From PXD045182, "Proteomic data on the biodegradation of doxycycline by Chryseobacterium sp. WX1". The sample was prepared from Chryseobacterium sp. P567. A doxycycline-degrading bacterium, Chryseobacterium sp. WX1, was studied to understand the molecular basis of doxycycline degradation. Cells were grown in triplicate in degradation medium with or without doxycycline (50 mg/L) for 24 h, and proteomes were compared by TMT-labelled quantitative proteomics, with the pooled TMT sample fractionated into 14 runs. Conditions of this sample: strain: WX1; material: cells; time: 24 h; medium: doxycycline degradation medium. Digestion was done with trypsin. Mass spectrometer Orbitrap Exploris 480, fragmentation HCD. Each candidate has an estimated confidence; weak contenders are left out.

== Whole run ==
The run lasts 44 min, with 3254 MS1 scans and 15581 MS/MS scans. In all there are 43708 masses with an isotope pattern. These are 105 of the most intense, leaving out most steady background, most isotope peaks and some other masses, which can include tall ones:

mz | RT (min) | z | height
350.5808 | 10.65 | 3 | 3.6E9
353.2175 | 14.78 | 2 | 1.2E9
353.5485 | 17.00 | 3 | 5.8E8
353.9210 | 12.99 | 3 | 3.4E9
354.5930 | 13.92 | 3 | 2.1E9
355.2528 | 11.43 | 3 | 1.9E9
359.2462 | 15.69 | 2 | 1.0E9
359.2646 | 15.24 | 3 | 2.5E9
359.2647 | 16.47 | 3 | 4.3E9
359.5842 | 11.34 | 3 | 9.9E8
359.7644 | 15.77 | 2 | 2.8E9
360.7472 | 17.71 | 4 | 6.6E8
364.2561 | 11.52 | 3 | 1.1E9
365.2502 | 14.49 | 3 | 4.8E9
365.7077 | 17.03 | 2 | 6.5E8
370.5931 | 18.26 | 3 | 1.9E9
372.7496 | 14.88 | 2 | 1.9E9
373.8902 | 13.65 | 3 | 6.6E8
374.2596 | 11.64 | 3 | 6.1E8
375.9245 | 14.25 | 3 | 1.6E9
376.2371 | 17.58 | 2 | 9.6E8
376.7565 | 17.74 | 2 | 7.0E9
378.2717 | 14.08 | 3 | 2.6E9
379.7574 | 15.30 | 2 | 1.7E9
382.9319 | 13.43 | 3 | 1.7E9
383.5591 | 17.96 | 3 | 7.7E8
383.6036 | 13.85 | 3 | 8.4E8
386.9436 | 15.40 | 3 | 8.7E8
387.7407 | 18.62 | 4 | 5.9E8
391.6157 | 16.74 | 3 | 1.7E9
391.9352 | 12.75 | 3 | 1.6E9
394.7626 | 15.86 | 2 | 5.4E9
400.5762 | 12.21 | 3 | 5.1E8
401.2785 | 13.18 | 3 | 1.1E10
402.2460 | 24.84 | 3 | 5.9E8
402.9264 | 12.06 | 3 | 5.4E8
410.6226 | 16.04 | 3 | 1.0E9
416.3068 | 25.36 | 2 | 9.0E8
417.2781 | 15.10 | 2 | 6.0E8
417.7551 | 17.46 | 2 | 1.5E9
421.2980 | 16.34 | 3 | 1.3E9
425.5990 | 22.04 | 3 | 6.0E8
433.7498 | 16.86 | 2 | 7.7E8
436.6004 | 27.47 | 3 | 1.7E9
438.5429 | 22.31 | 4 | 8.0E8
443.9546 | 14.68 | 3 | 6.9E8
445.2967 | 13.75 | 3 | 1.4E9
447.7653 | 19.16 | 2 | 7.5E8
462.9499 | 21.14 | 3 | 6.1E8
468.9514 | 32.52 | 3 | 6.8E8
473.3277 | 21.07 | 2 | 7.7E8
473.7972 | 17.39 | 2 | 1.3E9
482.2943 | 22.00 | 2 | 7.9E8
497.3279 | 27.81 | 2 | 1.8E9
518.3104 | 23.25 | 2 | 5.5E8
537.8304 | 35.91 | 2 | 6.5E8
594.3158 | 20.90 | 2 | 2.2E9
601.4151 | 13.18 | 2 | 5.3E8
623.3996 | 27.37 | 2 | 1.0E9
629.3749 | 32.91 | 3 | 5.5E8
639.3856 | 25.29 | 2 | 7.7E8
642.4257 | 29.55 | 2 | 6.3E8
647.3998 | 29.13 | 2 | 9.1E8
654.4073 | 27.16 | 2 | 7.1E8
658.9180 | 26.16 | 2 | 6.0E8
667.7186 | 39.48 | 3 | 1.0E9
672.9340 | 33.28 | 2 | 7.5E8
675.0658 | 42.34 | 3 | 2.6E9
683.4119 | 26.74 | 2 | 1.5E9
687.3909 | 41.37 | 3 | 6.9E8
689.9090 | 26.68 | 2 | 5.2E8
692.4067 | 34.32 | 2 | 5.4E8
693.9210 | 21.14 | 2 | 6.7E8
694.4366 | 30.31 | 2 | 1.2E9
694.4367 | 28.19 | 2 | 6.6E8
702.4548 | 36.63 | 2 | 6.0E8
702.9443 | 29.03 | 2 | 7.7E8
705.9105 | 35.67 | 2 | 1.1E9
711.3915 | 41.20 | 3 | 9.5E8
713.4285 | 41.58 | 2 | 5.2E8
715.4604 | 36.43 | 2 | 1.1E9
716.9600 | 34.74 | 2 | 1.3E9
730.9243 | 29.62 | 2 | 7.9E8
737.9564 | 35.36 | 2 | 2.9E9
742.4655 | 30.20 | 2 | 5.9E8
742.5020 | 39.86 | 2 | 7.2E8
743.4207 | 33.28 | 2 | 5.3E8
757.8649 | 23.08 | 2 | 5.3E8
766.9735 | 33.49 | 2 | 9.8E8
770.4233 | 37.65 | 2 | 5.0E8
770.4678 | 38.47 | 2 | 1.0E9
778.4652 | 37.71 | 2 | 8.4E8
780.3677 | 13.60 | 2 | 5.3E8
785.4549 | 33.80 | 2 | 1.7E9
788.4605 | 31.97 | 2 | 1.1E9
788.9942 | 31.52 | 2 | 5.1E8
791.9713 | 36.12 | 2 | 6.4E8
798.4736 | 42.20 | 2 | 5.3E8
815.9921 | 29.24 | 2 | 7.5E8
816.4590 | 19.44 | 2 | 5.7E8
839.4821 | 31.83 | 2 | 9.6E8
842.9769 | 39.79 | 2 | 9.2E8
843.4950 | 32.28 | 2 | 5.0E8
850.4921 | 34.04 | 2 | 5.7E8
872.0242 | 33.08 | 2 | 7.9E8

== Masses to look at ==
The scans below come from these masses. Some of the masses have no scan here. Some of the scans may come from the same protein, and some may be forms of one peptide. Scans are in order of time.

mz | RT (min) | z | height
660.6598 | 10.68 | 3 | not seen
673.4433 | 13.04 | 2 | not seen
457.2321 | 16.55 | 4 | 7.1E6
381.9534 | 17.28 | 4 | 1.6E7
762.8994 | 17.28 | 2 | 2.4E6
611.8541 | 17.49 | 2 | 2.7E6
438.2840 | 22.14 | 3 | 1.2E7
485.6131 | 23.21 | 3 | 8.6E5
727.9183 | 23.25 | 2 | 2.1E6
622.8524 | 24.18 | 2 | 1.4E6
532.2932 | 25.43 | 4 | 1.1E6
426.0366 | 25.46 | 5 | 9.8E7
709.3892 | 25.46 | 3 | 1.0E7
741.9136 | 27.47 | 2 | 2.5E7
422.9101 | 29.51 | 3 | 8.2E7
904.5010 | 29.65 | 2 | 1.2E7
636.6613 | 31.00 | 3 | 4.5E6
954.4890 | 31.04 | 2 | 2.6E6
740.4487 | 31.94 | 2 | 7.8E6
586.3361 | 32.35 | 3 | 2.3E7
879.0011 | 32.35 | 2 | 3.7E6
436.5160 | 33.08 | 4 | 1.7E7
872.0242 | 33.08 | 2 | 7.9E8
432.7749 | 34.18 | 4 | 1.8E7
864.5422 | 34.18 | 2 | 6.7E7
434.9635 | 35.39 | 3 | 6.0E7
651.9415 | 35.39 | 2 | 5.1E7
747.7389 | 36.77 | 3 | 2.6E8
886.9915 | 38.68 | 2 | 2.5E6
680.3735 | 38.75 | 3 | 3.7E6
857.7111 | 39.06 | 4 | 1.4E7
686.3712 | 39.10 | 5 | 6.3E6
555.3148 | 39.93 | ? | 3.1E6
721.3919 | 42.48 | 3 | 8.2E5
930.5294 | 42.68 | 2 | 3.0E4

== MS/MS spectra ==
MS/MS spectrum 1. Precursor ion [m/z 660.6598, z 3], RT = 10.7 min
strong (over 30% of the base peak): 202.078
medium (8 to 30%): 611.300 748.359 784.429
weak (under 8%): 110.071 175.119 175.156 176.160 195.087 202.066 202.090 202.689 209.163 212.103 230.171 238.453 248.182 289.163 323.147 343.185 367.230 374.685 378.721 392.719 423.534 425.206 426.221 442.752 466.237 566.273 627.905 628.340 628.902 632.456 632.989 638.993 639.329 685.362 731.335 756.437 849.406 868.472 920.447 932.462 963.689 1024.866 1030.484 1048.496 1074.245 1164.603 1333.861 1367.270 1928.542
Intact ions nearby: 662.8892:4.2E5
Proposed peptides:
  [+229.1629]-HGFGGVM[+15.9949]QATHGQHNR at M+1: 99%
Explained peaks:
H immonium	110.071
y1+	175.119
whole tag	230.171
y2+	289.163
int HGQ	323.147
b5++	343.185
b1+	367.230
y6++	374.685
b6++	392.719
y7++	425.206
y3+	426.221
b7++	466.237
y5+	611.300
b4+	628.340
p-CH4SO+++	638.993
p-CH4SO+++ isotope	639.329
b5+	685.362
y6-NH3+	731.335
y6+	748.359
a6+	756.437
b6+	784.429
y7+	849.406
y8+	920.447
y9-H2O+	1030.484
y9+	1048.496

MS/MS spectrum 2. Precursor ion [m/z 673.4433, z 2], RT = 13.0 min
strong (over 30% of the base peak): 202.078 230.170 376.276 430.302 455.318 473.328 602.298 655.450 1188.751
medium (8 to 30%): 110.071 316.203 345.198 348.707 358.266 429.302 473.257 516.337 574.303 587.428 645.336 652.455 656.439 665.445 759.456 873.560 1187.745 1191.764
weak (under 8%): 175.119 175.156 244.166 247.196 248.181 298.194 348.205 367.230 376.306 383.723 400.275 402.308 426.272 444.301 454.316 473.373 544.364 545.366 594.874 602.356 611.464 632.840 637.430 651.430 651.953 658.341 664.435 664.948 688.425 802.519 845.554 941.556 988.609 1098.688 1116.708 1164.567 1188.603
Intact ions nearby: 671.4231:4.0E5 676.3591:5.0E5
Proposed peptides:
  [+229.1629]-K[+229.1629]AGSAPK[+229.1629]: 90%
Explained peaks:
whole tag	230.170
y4++	316.203
y1-H2O+	358.266
y1+	376.276
y2-H2O+	455.318
y2+	473.328
y3+	544.364
b1+	587.428
p-H2O++	664.435
y5+	688.425
y6+	759.456
b4+	802.519
b5+	873.560

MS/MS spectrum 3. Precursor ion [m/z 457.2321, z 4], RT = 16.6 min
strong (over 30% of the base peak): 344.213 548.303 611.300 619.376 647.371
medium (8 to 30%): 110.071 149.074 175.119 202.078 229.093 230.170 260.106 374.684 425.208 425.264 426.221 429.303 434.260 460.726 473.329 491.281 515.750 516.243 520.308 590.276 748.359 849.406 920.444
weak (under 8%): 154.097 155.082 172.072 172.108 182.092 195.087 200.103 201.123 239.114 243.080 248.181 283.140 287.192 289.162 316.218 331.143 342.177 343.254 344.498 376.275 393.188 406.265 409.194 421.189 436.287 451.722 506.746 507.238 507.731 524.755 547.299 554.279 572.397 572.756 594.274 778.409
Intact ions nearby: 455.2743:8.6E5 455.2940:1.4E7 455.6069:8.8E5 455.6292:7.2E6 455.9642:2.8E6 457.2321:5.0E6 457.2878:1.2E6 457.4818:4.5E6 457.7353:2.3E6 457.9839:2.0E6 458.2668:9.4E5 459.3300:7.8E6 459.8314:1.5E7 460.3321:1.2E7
Proposed peptides:
  [+229.1629]-GFGGVMQATHGQHNR: 99%
Explained peaks:
H immonium	110.071
int QA-CO	172.108
y1+	175.119
int HG	195.087
int QA	200.103
whole tag	230.170
int TH	239.114
int MQ	260.106
b1+	287.192
y2+	289.162
int MQA	331.143
y6++	374.684
a2+	406.265
y3-NH3+	409.194
y7++	425.208
y3+	426.221
b2+	434.260
y8-H2O++	451.722
y8++	460.726
b3+	491.281
y9-H2O++	515.750
y9-NH3++	516.243
a4+	520.308
y9++	524.755
b4+	548.303
y4+	554.279
y10++	590.276
y5-NH3+	594.274
y5+	611.300
a5+	619.376
b5+	647.371
y6+	748.359
b6+	778.409
y7+	849.406
y8+	920.444

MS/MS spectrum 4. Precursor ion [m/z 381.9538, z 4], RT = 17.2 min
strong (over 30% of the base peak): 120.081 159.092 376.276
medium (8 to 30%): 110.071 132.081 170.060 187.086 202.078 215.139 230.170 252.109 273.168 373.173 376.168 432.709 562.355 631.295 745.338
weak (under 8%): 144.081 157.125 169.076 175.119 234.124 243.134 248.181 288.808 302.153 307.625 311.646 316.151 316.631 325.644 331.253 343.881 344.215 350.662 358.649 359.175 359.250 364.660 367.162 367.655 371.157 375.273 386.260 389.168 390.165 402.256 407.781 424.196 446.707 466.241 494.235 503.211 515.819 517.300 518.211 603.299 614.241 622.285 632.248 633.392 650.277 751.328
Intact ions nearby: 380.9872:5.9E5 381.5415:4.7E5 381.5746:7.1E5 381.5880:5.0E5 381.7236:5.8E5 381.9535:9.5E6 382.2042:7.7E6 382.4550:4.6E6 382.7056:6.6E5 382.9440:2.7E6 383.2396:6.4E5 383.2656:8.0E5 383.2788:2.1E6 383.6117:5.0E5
Proposed peptides:
  IENHHNFAWK[+229.1629]: 99%
Explained peaks:
H immonium	110.071
F immonium	120.081
W immonium	159.092
a2+	215.139
whole tag	230.170
b2+	243.134
int NH	252.109
y2-NH3++	273.168
b5++	316.151
y1-NH3+	359.250
b6-NH3++	364.660
b6++	373.173
y1+	376.276
int NHH	389.168
b7++	446.707
a4+	466.241
b4+	494.235
int NHHN	503.211
int ENHH	518.211
y2+	562.355
a5+	603.299
b5+	631.295
y3+	633.392
b6+	745.338

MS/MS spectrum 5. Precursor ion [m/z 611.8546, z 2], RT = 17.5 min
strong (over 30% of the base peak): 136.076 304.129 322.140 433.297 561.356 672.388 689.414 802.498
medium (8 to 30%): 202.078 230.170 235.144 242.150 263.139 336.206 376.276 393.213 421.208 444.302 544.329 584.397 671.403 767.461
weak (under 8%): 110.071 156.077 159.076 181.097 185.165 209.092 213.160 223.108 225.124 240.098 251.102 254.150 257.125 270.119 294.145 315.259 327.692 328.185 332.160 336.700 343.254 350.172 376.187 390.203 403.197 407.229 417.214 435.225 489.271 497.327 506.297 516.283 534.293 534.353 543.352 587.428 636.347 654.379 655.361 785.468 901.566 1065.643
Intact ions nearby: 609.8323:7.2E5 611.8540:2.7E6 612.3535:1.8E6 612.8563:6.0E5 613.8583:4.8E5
Proposed peptides:
  ASYVLQQGK[+229.1629]: 99%
Explained peaks:
Y immonium	136.076
b2+	159.076
int VL-CO	185.165
int VL	213.160
int SY-CO	223.108
whole tag	230.170
int YV-CO	235.144
int LQ	242.150
int SY	251.102
int QQ	257.125
int YV	263.139
a3+	294.145
b3-H2O+	304.129
b3+	322.140
int SYV-H2O	332.160
y4-NH3++	336.700
int SYV	350.172
y1+	376.276
a4+	393.213
b4-H2O+	403.197
b4+	421.208
y2+	433.297
a5+	506.297
b5-H2O+	516.283
b5+	534.293
y3-NH3+	544.329
y3+	561.356
y4-H2O+	671.403
y4-NH3+	672.388
y4+	689.414
y5-NH3+	785.468
y5+	802.498
y6+	901.566

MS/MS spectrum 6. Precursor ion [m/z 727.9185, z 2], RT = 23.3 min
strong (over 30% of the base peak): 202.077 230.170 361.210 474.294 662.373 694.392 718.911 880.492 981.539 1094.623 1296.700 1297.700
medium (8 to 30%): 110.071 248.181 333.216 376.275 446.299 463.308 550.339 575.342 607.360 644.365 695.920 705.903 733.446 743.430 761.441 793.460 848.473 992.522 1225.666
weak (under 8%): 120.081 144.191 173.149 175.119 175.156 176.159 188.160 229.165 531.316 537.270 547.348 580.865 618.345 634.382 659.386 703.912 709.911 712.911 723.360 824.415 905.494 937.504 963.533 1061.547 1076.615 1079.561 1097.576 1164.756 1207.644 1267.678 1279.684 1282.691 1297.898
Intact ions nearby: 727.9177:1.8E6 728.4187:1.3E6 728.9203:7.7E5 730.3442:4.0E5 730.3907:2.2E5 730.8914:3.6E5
Proposed peptides:
  [+229.1629]-MITSVSGSSK[+229.1629]: 99%
Explained peaks:
whole tag	230.170
a1+	333.216
b1+	361.210
y1+	376.275
a2+	446.299
y2+	463.308
b2+	474.294
a3+	547.348
y3+	550.339
b3+	575.342
y4+	607.360
a4+	634.382
b4-H2O+	644.365
b4+	662.373
y5+	694.392
p-H2O++	718.911
a5+	733.446
b5-H2O+	743.430
b5+	761.441
y6+	793.460
b6+	848.473
y7+	880.492
b7+	905.494
y8-H2O+	963.533
y8+	981.539
b8+	992.522
b9-H2O+	1061.547
y9-H2O+	1076.615
b9+	1079.561
y9+	1094.623

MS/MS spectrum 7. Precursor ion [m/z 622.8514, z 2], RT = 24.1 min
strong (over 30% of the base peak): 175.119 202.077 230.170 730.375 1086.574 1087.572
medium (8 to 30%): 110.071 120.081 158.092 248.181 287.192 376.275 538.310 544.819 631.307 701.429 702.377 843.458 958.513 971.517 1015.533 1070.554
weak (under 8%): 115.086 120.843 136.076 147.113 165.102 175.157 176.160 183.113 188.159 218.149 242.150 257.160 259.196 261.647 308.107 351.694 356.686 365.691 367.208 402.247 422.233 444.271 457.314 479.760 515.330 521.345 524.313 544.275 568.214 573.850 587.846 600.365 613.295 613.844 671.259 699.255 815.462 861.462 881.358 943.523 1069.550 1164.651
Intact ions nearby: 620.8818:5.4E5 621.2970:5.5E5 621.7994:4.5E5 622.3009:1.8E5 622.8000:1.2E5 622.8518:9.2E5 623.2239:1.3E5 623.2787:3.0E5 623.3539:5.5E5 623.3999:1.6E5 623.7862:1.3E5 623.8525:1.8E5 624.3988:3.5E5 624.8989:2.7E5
Proposed peptides:
  [+229.1629]-GPC[+57.0215]SVLQVR: 99%
Explained peaks:
y1-NH3+	158.092
y1+	175.119
whole tag	230.170
y2-NH3+	257.160
a1+	259.196
b1+	287.192
y3+	402.247
y7-H2O++	422.233
y8++	479.760
y4+	515.330
b3+	544.275
b4-H2O+	613.295
p-H2O++	613.844
b4+	631.307
y6+	701.429
a5+	702.377
b5+	730.375
a6+	815.462
b6+	843.458
y7+	861.462
a7+	943.523
y8+	958.513
b7+	971.517

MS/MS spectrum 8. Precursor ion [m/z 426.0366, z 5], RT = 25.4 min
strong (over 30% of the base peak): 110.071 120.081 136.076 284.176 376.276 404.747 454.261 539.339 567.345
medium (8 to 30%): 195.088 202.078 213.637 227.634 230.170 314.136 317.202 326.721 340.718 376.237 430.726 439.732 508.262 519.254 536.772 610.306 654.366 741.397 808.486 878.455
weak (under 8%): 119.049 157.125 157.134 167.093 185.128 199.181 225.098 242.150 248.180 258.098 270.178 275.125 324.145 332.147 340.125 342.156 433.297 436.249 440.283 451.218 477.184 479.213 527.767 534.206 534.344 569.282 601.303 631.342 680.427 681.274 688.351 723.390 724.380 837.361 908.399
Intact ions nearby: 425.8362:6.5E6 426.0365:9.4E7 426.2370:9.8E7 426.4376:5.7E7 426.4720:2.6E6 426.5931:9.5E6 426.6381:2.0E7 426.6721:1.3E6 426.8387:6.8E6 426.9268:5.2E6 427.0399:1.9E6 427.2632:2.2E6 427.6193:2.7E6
Proposed peptides:
  [+229.1629]-SHILAGVFGHHSDYK[+229.1629]: 99%
Explained peaks:
H immonium	110.071
F immonium	120.081
Y immonium	136.076
int LA-CO	157.134
int GH-CO	167.093
int LA	185.128
int GH	195.088
int HS	225.098
b2++	227.634
whole tag	230.170
int LAG	242.150
int HH	275.125
b3++	284.176
b1+	317.202
int GHH	332.147
int HSD	340.125
b4++	340.718
int FGH	342.156
b5++	376.237
y1+	376.276
b6++	404.747
y5-H2O++	430.726
b2-H2O+	436.249
y5++	439.732
b2+	454.261
int HHSD	477.184
int FGHH	479.213
y6++	508.262
y7-H2O++	527.767
y7++	536.772
y2+	539.339
b3+	567.345
y8-H2O++	601.303
y8++	610.306
y3+	654.366
b4+	680.427
y10++	688.351
y4-H2O+	723.390
y4+	741.397
b6+	808.486
y5+	878.455

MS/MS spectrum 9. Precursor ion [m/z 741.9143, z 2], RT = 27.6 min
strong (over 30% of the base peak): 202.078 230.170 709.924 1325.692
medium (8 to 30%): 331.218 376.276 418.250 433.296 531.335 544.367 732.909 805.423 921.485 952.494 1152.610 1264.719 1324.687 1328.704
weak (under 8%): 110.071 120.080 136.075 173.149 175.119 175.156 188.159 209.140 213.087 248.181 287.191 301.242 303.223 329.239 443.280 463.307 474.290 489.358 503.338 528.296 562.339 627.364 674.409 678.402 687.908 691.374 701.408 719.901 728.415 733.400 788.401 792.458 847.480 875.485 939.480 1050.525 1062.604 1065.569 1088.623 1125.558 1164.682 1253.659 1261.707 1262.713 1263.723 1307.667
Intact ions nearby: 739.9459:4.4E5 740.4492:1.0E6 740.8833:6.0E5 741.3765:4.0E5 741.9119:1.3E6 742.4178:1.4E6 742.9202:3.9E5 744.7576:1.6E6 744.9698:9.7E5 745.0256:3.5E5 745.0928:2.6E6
Proposed peptides:
  [+229.1629]-TSLFNEEGK[+229.1629]: 99%
Explained peaks:
F immonium	120.080
whole tag	230.170
a1+	303.223
b1+	331.218
y1+	376.276
b2+	418.250
y2+	433.296
a3+	503.338
b3+	531.335
y3+	562.339
b4+	678.402
y4+	691.374
p-H2O++	732.909
p-NH3++	733.400
y5-NH3+	788.401
y5+	805.423
b6+	921.485
y6+	952.494
b7+	1050.525
y7+	1065.569
y8+	1152.610

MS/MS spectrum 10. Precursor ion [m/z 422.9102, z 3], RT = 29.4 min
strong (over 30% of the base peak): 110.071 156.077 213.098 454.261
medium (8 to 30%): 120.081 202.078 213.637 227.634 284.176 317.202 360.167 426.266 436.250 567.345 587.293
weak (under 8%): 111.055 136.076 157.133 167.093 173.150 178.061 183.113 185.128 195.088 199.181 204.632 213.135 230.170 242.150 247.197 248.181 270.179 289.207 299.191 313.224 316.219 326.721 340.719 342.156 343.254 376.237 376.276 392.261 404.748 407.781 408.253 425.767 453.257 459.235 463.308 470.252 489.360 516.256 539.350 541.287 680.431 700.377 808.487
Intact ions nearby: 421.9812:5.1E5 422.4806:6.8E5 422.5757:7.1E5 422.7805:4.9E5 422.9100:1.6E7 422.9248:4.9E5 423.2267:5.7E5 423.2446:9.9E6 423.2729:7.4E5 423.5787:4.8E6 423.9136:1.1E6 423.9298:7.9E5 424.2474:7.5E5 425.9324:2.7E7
Against scan 8, this peptide measures about 859.44 Da lighter. Recurring here: that scan's b2++, b3+, b3++, b4+, b4++, b5++, b6+ and b6++.
Proposed peptides:
  [+229.1629]-SHILAGVFGH: 99%
Explained peaks:
H immonium	110.071
F immonium	120.081
y1+	156.077
int LA-CO	157.133
int LA	185.128
y2-H2O+	195.088
y2+	213.098
b2++	227.634
whole tag	230.170
int LAG	242.150
b3++	284.176
a1+	289.207
b1+	317.202
b4++	340.719
y3-H2O+	342.156
y3+	360.167
b5++	376.237
b6++	404.748
a2+	426.266
b2-H2O+	436.250
b2+	454.261
y4+	459.235
y5+	516.256
a3+	539.350
b3+	567.345
y6+	587.293
b4+	680.431
y7+	700.377
b6+	808.487

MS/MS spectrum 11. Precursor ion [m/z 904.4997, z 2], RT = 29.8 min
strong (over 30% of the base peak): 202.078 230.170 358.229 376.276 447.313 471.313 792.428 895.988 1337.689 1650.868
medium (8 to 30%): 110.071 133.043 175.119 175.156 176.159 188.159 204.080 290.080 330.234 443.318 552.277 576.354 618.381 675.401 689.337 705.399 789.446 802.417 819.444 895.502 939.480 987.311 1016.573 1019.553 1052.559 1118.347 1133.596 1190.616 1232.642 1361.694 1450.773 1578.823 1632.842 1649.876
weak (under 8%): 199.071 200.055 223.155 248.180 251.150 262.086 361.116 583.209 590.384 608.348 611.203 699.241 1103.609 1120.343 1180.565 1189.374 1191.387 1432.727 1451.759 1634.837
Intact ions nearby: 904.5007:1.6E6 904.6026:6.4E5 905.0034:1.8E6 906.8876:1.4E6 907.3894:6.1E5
Proposed peptides:
  [+229.1629]-QIFGNNISEEAK[+229.1629]: 99%
Explained peaks:
whole tag	230.170
a1+	330.234
b1+	358.229
y1+	376.276
a2+	443.318
y2+	447.313
b2+	471.313
y3+	576.354
a3+	590.384
b3+	618.381
b4+	675.401
y4+	705.399
b5+	789.446
y5+	792.428
p-H2O++	895.502
p-NH3++	895.988
b7+	1016.573
y7+	1019.553
b8+	1103.609
y8+	1133.596
y9+	1190.616
b9+	1232.642
y10+	1337.689
b10+	1361.694
b11+	1432.727
y11+	1450.773

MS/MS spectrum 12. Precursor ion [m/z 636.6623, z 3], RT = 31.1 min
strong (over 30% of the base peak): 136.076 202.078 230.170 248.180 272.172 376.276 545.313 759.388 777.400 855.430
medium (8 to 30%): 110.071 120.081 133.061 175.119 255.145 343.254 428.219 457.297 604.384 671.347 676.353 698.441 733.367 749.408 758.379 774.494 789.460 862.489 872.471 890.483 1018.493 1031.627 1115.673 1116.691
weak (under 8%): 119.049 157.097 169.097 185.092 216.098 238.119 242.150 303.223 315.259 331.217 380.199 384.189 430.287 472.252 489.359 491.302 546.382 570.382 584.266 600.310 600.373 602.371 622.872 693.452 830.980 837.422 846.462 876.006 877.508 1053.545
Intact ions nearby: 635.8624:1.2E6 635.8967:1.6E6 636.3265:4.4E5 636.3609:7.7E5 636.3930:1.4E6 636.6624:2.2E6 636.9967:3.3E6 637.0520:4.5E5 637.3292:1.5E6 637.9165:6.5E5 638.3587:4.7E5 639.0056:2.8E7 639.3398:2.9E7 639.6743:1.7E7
Proposed peptides:
  [+229.1629]-ISDMTIYPSAQAEPR: 99%
Explained peaks:
Y immonium	136.076
int PS-CO	157.097
y1+	175.119
int PS	185.092
whole tag	230.170
y2-NH3+	255.145
y2+	272.172
a1+	315.259
b1+	343.254
y3-NH3+	384.189
y8++	428.219
b2+	430.287
y4+	472.252
b3+	545.313
int PSAQAE	584.266
y5+	600.310
y6+	671.347
b4+	676.353
a5+	749.408
y7+	758.379
b5-H2O+	759.388
b5+	777.400
y8-H2O+	837.422
y8+	855.430
a6+	862.489
b6-H2O+	872.471
b6+	890.483
y9+	1018.493
b7+	1053.545

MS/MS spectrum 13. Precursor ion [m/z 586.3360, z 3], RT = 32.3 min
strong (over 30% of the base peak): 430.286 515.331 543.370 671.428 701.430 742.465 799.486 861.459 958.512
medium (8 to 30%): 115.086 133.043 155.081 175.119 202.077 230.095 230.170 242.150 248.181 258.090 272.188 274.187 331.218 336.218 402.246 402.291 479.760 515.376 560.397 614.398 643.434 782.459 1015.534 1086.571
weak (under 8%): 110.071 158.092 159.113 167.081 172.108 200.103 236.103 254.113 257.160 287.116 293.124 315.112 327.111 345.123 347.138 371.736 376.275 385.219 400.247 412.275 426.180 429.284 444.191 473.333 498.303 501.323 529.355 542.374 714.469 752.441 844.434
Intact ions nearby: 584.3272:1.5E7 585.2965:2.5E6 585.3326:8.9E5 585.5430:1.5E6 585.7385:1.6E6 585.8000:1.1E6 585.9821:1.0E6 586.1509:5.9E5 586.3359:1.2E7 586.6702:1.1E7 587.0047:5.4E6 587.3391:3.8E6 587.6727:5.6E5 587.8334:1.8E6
Relative to scan 7, this peptide measures about 512.30 Da heavier. Shared peaks include that scan's y1+, y3+, y4+, y6+, y7+, y8+ and y8++. Shifted by that mass: scan 7's b1+ to 799.486 (b6+ here).
Proposed peptides:
  [+229.1629]-TVIQAGPC[+57.0215]SVLQVR: 99%
Explained peaks:
C(cam) immonium	133.043
int GP	155.081
y1-NH3+	158.092
int QA-CO	172.108
y1+	175.119
int QA	200.103
int PC[+57.0215]-CO	230.095
whole tag	230.170
int IQ	242.150
y2-NH3+	257.160
int PC[+57.0215]	258.090
y2+	274.187
int GPC[+57.0215]	315.112
int PC[+57.0215]S-H2O	327.111
b1+	331.218
int PC[+57.0215]S	345.123
int C[+57.0215]SV	347.138
y3-NH3+	385.219
y3+	402.246
a2+	402.291
b2-H2O+	412.275
b2+	430.286
int PC[+57.0215]SV	444.191
y8++	479.760
y4-NH3+	498.303
y4+	515.331
a3+	515.376
b3+	543.370
y5+	614.398
a4+	643.434
b4+	671.428
y6+	701.430
a5+	714.469
b5+	742.465
b6-NH3+	782.459
b6+	799.486
y7-NH3+	844.434
y7+	861.459
y8+	958.512
y9+	1015.534
y10+	1086.571

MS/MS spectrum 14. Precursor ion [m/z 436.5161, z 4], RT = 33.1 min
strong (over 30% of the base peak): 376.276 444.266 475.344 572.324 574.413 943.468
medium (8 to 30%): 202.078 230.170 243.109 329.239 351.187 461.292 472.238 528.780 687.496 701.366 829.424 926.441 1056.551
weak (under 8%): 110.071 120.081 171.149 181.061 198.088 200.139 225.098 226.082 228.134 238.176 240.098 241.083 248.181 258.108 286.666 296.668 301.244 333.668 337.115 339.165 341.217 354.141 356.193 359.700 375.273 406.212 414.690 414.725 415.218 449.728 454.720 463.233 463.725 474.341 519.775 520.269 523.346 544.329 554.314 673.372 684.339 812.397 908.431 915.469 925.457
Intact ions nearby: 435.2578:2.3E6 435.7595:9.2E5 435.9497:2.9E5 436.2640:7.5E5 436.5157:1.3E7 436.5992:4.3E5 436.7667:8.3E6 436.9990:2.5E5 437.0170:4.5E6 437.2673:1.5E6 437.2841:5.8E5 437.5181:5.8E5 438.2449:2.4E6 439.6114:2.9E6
Proposed peptides:
  [+229.1629]-VDQEQNLLVVK[+229.1629]: 99%
Explained peaks:
int NL-CO	200.139
int NL	228.134
whole tag	230.170
y2++	238.176
int QE-H2O	240.098
int QN	243.109
int QE	258.108
a1+	301.244
b1+	329.239
int NLL	341.217
int QNL	356.193
y1+	376.276
b2+	444.266
y2+	475.344
a3+	544.329
b3-H2O+	554.314
b3+	572.324
y3+	574.413
a4+	673.372
b4-NH3+	684.339
y4+	687.496
b4+	701.366
b5-NH3+	812.397
b5+	829.424
a6+	915.469
b6-H2O+	925.457
b6-NH3+	926.441
b6+	943.468
b7+	1056.551

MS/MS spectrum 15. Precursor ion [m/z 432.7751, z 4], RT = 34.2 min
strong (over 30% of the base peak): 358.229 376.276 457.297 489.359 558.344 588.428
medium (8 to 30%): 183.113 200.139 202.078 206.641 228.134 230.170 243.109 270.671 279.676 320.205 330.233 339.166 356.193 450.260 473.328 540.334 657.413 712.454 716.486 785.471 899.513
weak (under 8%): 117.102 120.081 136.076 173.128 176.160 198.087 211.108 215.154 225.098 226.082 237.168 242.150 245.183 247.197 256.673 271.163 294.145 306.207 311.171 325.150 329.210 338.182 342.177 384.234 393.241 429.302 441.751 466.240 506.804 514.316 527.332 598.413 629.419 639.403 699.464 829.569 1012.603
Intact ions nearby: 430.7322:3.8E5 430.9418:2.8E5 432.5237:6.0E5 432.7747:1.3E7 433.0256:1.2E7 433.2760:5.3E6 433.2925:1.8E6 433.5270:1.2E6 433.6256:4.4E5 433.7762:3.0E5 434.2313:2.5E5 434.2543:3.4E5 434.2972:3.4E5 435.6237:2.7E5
Proposed peptides:
  [+229.1629]-QVTVQNLQVLK[+229.1629]: 99%
Explained peaks:
int VQ-CO	200.139
int VQ	228.134
whole tag	230.170
int LQ	242.150
int QN	243.109
y2++	245.183
a1+	330.233
int VQN	342.177
int QNL	356.193
b1+	358.229
y1+	376.276
a2+	429.302
b2+	457.297
y2+	489.359
b3-H2O+	540.334
b3+	558.344
y3+	588.428
a4+	629.419
b4-H2O+	639.403
b4+	657.413
y4-NH3+	699.464
y4+	716.486
b5+	785.471
y5+	829.569
b6+	899.513
b7+	1012.603

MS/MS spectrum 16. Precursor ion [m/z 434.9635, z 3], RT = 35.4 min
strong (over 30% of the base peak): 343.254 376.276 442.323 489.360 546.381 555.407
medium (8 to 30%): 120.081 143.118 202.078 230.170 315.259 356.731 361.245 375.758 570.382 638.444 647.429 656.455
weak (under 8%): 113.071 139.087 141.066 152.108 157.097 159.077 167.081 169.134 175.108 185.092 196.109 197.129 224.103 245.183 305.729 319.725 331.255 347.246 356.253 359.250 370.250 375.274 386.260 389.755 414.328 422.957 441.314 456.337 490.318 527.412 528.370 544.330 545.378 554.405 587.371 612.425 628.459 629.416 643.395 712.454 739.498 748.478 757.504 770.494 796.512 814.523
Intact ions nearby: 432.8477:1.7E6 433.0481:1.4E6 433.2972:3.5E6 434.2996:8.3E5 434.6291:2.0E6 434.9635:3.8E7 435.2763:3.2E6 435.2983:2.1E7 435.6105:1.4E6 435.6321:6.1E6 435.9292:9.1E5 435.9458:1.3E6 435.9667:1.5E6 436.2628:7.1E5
Proposed peptides:
  [+229.1629]-LVLTTGLK[+229.1629]: 99%
Explained peaks:
int TG-H2O	141.066
int TG	159.077
whole tag	230.170
y2++	245.183
a1+	315.259
b1+	343.254
y1-NH3+	359.250
y1+	376.276
a2+	414.328
b2+	442.323
y2+	489.360
a3+	527.412
y3-H2O+	528.370
y3+	546.381
b3+	555.407
a4+	628.459
y4-H2O+	629.416
b4-H2O+	638.444
y4+	647.429
b4+	656.455
b5-H2O+	739.498
y5+	748.478
b5+	757.504
b6-H2O+	796.512
b6+	814.523

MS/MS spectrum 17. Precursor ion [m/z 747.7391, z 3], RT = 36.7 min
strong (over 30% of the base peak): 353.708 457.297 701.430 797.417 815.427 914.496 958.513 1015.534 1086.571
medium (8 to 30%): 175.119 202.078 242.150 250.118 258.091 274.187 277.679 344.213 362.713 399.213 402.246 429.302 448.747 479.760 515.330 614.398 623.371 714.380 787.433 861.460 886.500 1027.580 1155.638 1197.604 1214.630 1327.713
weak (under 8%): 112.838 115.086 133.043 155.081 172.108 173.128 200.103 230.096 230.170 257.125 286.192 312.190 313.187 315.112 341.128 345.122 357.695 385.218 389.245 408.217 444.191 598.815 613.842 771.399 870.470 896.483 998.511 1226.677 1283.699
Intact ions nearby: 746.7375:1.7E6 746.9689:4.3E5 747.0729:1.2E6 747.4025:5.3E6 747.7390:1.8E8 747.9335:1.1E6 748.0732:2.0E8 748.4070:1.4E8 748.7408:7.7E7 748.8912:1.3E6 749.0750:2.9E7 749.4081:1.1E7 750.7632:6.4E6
Relative to scan 13, this peptide measures about 484.21 Da heavier. Recurring here: that scan's y4+, y5+, y6+, y7+, y8+, y8++, y9+ and y10+. Moved by the same mass: scan 13's b1+ to 815.427 (b5+ here), b2+ to 914.496 (b6+ here), b3+ to 1027.580 (b7+ here), b4+ to 1155.638 (b8+ here), b5+ to 1226.677 (b9+ here).
Proposed peptides:
  [+229.1629]-NIPC[+57.0215]TVIQAGPC[+57.0215]SVLQVR: 99%
Explained peaks:
C(cam) immonium	133.043
int GP	155.081
int QA-CO	172.108
y1+	175.119
int QA	200.103
int PC[+57.0215]-CO	230.096
whole tag	230.170
int IQ	242.150
int QAG	257.125
int PC[+57.0215]	258.091
y2+	274.187
int IQA	313.187
int GPC[+57.0215]	315.112
b1+	344.213
int PC[+57.0215]S	345.122
y3-NH3+	385.218
y3+	402.246
a2+	429.302
int PC[+57.0215]SV	444.191
b2+	457.297
y8++	479.760
y4+	515.330
y11-H2O++	598.815
y5+	614.398
y6+	701.430
b4+	714.380
a5+	787.433
b5-H2O+	797.417
b5+	815.427
y7+	861.460
a6+	886.500
b6-H2O+	896.483
b6+	914.496
y8+	958.513
y9-NH3+	998.511
y9+	1015.534
b7+	1027.580
y10+	1086.571
b8+	1155.638
y11-NH3+	1197.604
y11+	1214.630
b9+	1226.677
b10+	1283.699
y12+	1327.713

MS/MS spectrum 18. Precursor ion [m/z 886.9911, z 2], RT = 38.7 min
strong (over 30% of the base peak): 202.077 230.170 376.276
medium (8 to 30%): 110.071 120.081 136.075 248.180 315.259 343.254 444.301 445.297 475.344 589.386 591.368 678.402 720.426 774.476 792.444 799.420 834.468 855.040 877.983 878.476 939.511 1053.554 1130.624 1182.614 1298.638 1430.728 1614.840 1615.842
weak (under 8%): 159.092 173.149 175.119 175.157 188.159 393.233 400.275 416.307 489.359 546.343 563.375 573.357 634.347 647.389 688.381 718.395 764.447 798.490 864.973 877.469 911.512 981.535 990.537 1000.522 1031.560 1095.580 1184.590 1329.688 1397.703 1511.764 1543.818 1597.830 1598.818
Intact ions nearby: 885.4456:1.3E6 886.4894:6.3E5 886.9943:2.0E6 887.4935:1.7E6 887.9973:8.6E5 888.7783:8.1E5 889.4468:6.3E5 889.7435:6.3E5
Proposed peptides:
  [+229.1629]-LTFSNFNMNVK[+229.1629]: 99%
Explained peaks:
F immonium	120.081
whole tag	230.170
a1+	315.259
b1+	343.254
y1+	376.276
a2+	416.307
b2+	444.301
y2+	475.344
a3+	563.375
b3-H2O+	573.357
y3+	589.386
b3+	591.368
b4+	678.402
y4+	720.426
a5+	764.447
b5+	792.444
y5+	834.468
p-H2O++	877.983
p-NH3++	878.476
a6+	911.512
b6+	939.511
y6+	981.535
b7+	1053.554
y7+	1095.580
y8+	1182.614
b8+	1184.590
b9+	1298.638
y9+	1329.688
b10+	1397.703
y10+	1430.728

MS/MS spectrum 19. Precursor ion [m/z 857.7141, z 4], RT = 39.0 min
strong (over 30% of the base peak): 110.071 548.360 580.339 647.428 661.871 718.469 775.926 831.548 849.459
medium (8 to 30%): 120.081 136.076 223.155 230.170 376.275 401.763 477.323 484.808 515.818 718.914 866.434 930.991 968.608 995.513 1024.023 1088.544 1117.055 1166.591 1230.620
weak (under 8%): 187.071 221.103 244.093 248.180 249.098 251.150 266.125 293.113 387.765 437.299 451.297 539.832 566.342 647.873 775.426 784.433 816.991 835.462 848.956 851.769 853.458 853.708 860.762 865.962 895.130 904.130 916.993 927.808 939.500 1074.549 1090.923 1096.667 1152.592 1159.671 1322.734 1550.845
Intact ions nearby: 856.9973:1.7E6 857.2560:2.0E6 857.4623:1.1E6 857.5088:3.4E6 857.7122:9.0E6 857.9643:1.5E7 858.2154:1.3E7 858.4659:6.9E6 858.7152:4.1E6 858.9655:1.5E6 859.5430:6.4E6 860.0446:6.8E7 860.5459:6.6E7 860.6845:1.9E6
Proposed peptides:
  [+229.1629]-K[+229.1629]SQVEEYLDFYEGEGVQHIAVATK[+229.1629]: 99%
Explained peaks:
H immonium	110.071
F immonium	120.081
Y immonium	136.076
int EG	187.071
int HI-CO	223.155
whole tag	230.170
int GEG	244.093
int HI	251.150
int QH	266.125
int EY	293.113
y1+	376.275
b3++	401.763
b4++	451.297
y2+	477.323
y7++	484.808
b5++	515.818
y8-H2O++	539.832
y3+	548.360
b6++	580.339
y4+	647.428
b7++	661.871
y5+	718.469
y13-H2O++	775.426
b9++	775.926
y13++	784.433
y6+	831.548
b10++	849.459
p-NH3++++	853.458
p-NH3++++ isotope	853.708
y14++	865.962
b18+++	866.434
b19+++	904.130
b20+++	927.808
b11++	930.991
y15++	939.500
y7+	968.608
b12++	995.513
b13++	1024.023
b14++	1088.544
y8+	1096.667
b15++	1117.055
b6+	1159.671
b16++	1166.591
b17++	1230.620
b7+	1322.734
b9+	1550.845

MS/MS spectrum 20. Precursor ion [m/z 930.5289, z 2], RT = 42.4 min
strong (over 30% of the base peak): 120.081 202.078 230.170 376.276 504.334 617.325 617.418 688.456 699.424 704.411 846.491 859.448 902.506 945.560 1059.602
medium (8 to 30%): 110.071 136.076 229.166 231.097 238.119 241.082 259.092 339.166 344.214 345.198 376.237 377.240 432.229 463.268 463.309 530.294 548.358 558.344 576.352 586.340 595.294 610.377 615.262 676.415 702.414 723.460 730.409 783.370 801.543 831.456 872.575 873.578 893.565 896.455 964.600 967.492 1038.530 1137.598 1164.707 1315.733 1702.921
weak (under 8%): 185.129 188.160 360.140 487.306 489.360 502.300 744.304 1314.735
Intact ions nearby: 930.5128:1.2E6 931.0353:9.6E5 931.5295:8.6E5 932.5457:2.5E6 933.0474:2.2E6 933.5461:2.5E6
Proposed peptides:
  [+229.1629]-DSYTSIAAVIFSK[+229.1629]: 99%
Explained peaks:
F immonium	120.081
Y immonium	136.076
whole tag	230.170
b1+	345.198
y1+	376.276
b2+	432.229
y2+	463.309
b3+	595.294
y3+	610.377
y4+	723.460
b5+	783.370
y6+	893.565
b6+	896.455
y7+	964.600
b7+	967.492
b8+	1038.530
b9+	1137.598

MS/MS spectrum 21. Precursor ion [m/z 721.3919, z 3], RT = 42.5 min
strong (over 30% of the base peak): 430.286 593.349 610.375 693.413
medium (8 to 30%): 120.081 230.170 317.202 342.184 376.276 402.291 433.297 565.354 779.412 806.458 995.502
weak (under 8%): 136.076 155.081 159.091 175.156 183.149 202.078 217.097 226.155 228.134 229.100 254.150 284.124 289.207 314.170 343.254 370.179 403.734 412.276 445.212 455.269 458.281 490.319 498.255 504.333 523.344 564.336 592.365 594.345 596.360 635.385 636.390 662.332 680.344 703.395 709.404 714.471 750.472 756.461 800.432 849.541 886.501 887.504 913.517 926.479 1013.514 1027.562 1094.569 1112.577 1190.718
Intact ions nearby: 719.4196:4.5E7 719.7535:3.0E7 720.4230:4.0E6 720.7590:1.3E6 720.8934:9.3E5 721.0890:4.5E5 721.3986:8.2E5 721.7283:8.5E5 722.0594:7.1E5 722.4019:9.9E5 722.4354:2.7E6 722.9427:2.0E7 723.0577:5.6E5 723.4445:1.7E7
Proposed peptides:
  [+229.1629]-N[+0.9840]FTSVFSVLMPGEFK[+229.1629]: 95%
Explained peaks:
F immonium	120.081
whole tag	230.170
int PGE	284.124
a1+	317.202
int LMP	342.184
y1+	376.276
y5++	403.734
y2+	523.344
b4-H2O+	662.332
b4+	680.344
y4+	709.404
b5+	779.412
y5+	806.458
b6+	926.479
b7-H2O+	995.502
b7+	1013.514
b8-H2O+	1094.569
b8+	1112.577

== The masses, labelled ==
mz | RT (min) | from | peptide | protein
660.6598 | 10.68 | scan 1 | [+229.1629]-HGFGGVM[+15.9949]QATHGQHNR at M+1 | rplC
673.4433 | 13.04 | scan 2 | [+229.1629]-K[+229.1629]AGSAPK[+229.1629] | rplC
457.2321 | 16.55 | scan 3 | [+229.1629]-GFGGVMQATHGQHNR | rplC
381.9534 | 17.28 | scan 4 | IENHHNFAWK[+229.1629] | 3'-phosphate/5'-hydroxy nucleic acid ligase (A0A411DPA7)
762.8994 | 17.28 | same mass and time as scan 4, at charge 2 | IENHHNFAWK[+229.1629] | 3'-phosphate/5'-hydroxy nucleic acid ligase (A0A411DPA7)
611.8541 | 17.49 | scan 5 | ASYVLQQGK[+229.1629] | hppD
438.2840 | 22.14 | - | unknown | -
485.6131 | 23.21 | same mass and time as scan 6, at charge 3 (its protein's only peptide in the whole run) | [+229.1629]-MITSVSGSSK[+229.1629] | CinA-like protein (A0AAD0YZR1) (rests on one peptide)
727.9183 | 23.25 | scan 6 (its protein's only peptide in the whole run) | [+229.1629]-MITSVSGSSK[+229.1629] | CinA-like protein (A0AAD0YZR1) (rests on one peptide)
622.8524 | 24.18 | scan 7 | [+229.1629]-GPC[+57.0215]SVLQVR | rplC
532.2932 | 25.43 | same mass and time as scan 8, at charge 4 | [+229.1629]-SHILAGVFGHHSDYK[+229.1629] | Uncharacterized protein (A0A411DM40)
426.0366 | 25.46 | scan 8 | [+229.1629]-SHILAGVFGHHSDYK[+229.1629] | Uncharacterized protein (A0A411DM40)
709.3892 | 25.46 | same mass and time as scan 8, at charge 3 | [+229.1629]-SHILAGVFGHHSDYK[+229.1629] | Uncharacterized protein (A0A411DM40)
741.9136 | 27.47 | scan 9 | [+229.1629]-TSLFNEEGK[+229.1629] | rplC
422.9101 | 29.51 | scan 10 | [+229.1629]-SHILAGVFGH | Uncharacterized protein (A0A411DM40)
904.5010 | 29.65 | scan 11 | [+229.1629]-QIFGNNISEEAK[+229.1629] | a variant or close relative of 3'-phosphate/5'-hydroxy nucleic acid ligase (A0A411DPA7)
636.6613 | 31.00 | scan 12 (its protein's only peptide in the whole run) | [+229.1629]-ISDMTIYPSAQAEPR | SDR family NAD(P)-dependent oxidoreductase (A0A411DS69) (rests on one peptide)
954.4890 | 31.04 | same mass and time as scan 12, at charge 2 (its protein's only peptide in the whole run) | [+229.1629]-ISDMTIYPSAQAEPR | SDR family NAD(P)-dependent oxidoreductase (A0A411DS69) (rests on one peptide)
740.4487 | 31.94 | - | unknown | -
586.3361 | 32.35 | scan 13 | [+229.1629]-TVIQAGPC[+57.0215]SVLQVR | rplC
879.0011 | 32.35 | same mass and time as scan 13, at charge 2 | [+229.1629]-TVIQAGPC[+57.0215]SVLQVR | rplC
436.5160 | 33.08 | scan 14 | [+229.1629]-VDQEQNLLVVK[+229.1629] | rplC
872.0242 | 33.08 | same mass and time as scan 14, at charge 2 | [+229.1629]-VDQEQNLLVVK[+229.1629] | rplC
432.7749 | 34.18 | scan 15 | [+229.1629]-QVTVQNLQVLK[+229.1629] | rplC
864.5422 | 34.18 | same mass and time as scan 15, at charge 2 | [+229.1629]-QVTVQNLQVLK[+229.1629] | rplC
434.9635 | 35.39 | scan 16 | [+229.1629]-LVLTTGLK[+229.1629] | hppD
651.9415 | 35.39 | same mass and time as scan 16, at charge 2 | [+229.1629]-LVLTTGLK[+229.1629] | hppD
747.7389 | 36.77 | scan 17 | [+229.1629]-NIPC[+57.0215]TVIQAGPC[+57.0215]SVLQVR | rplC
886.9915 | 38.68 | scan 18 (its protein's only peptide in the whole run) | [+229.1629]-LTFSNFNMNVK[+229.1629] | DUF748 domain-containing protein (A0A411DSH8) (rests on one peptide)
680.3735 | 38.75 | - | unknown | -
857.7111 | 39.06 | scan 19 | [+229.1629]-K[+229.1629]SQVEEYLDFYEGEGVQHIAVATK[+229.1629] | hppD
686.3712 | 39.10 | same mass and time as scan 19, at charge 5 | [+229.1629]-K[+229.1629]SQVEEYLDFYEGEGVQHIAVATK[+229.1629] | hppD
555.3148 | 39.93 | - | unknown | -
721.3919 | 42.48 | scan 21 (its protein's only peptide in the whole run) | [+229.1629]-N[+0.9840]FTSVFSVLMPGEFK[+229.1629] | STAS/SEC14 domain-containing protein (A0A411DQS8) (rests on one peptide)
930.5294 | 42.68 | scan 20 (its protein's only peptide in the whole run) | [+229.1629]-DSYTSIAAVIFSK[+229.1629] | Uncharacterized protein (A0A411DIV3) (rests on one peptide)

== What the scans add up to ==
- Scans 1, 2, 3, 7, 9, 13, 14, 15 and 17: 9 peptides of Large ribosomal subunit protein uL3 (rplC, A0A411DNP4, Chryseobacterium indologenes). These scans cover residues 12-38, 70-76, 125-140 and 170-191 of its 208 residues.
- Scans 4 and 11: 2 peptides of 3'-phosphate/5'-hydroxy nucleic acid ligase (EU348_13455, A0A411DPA7, Chryseobacterium indologenes) or of its close relatives.
- Scans 5, 16 and 19: 3 peptides of 4-hydroxyphenylpyruvate dioxygenase (hppD, A0A411DQ73, Chryseobacterium indologenes). These scans cover residues 61-69, 72-79 and 247-270 of its 376 residues.
- Scans 8 and 10: 2 peptides of Uncharacterized protein (EU348_09640, A0A411DM40, Chryseobacterium indologenes). These scans cover residues 2-16 of its 121 residues.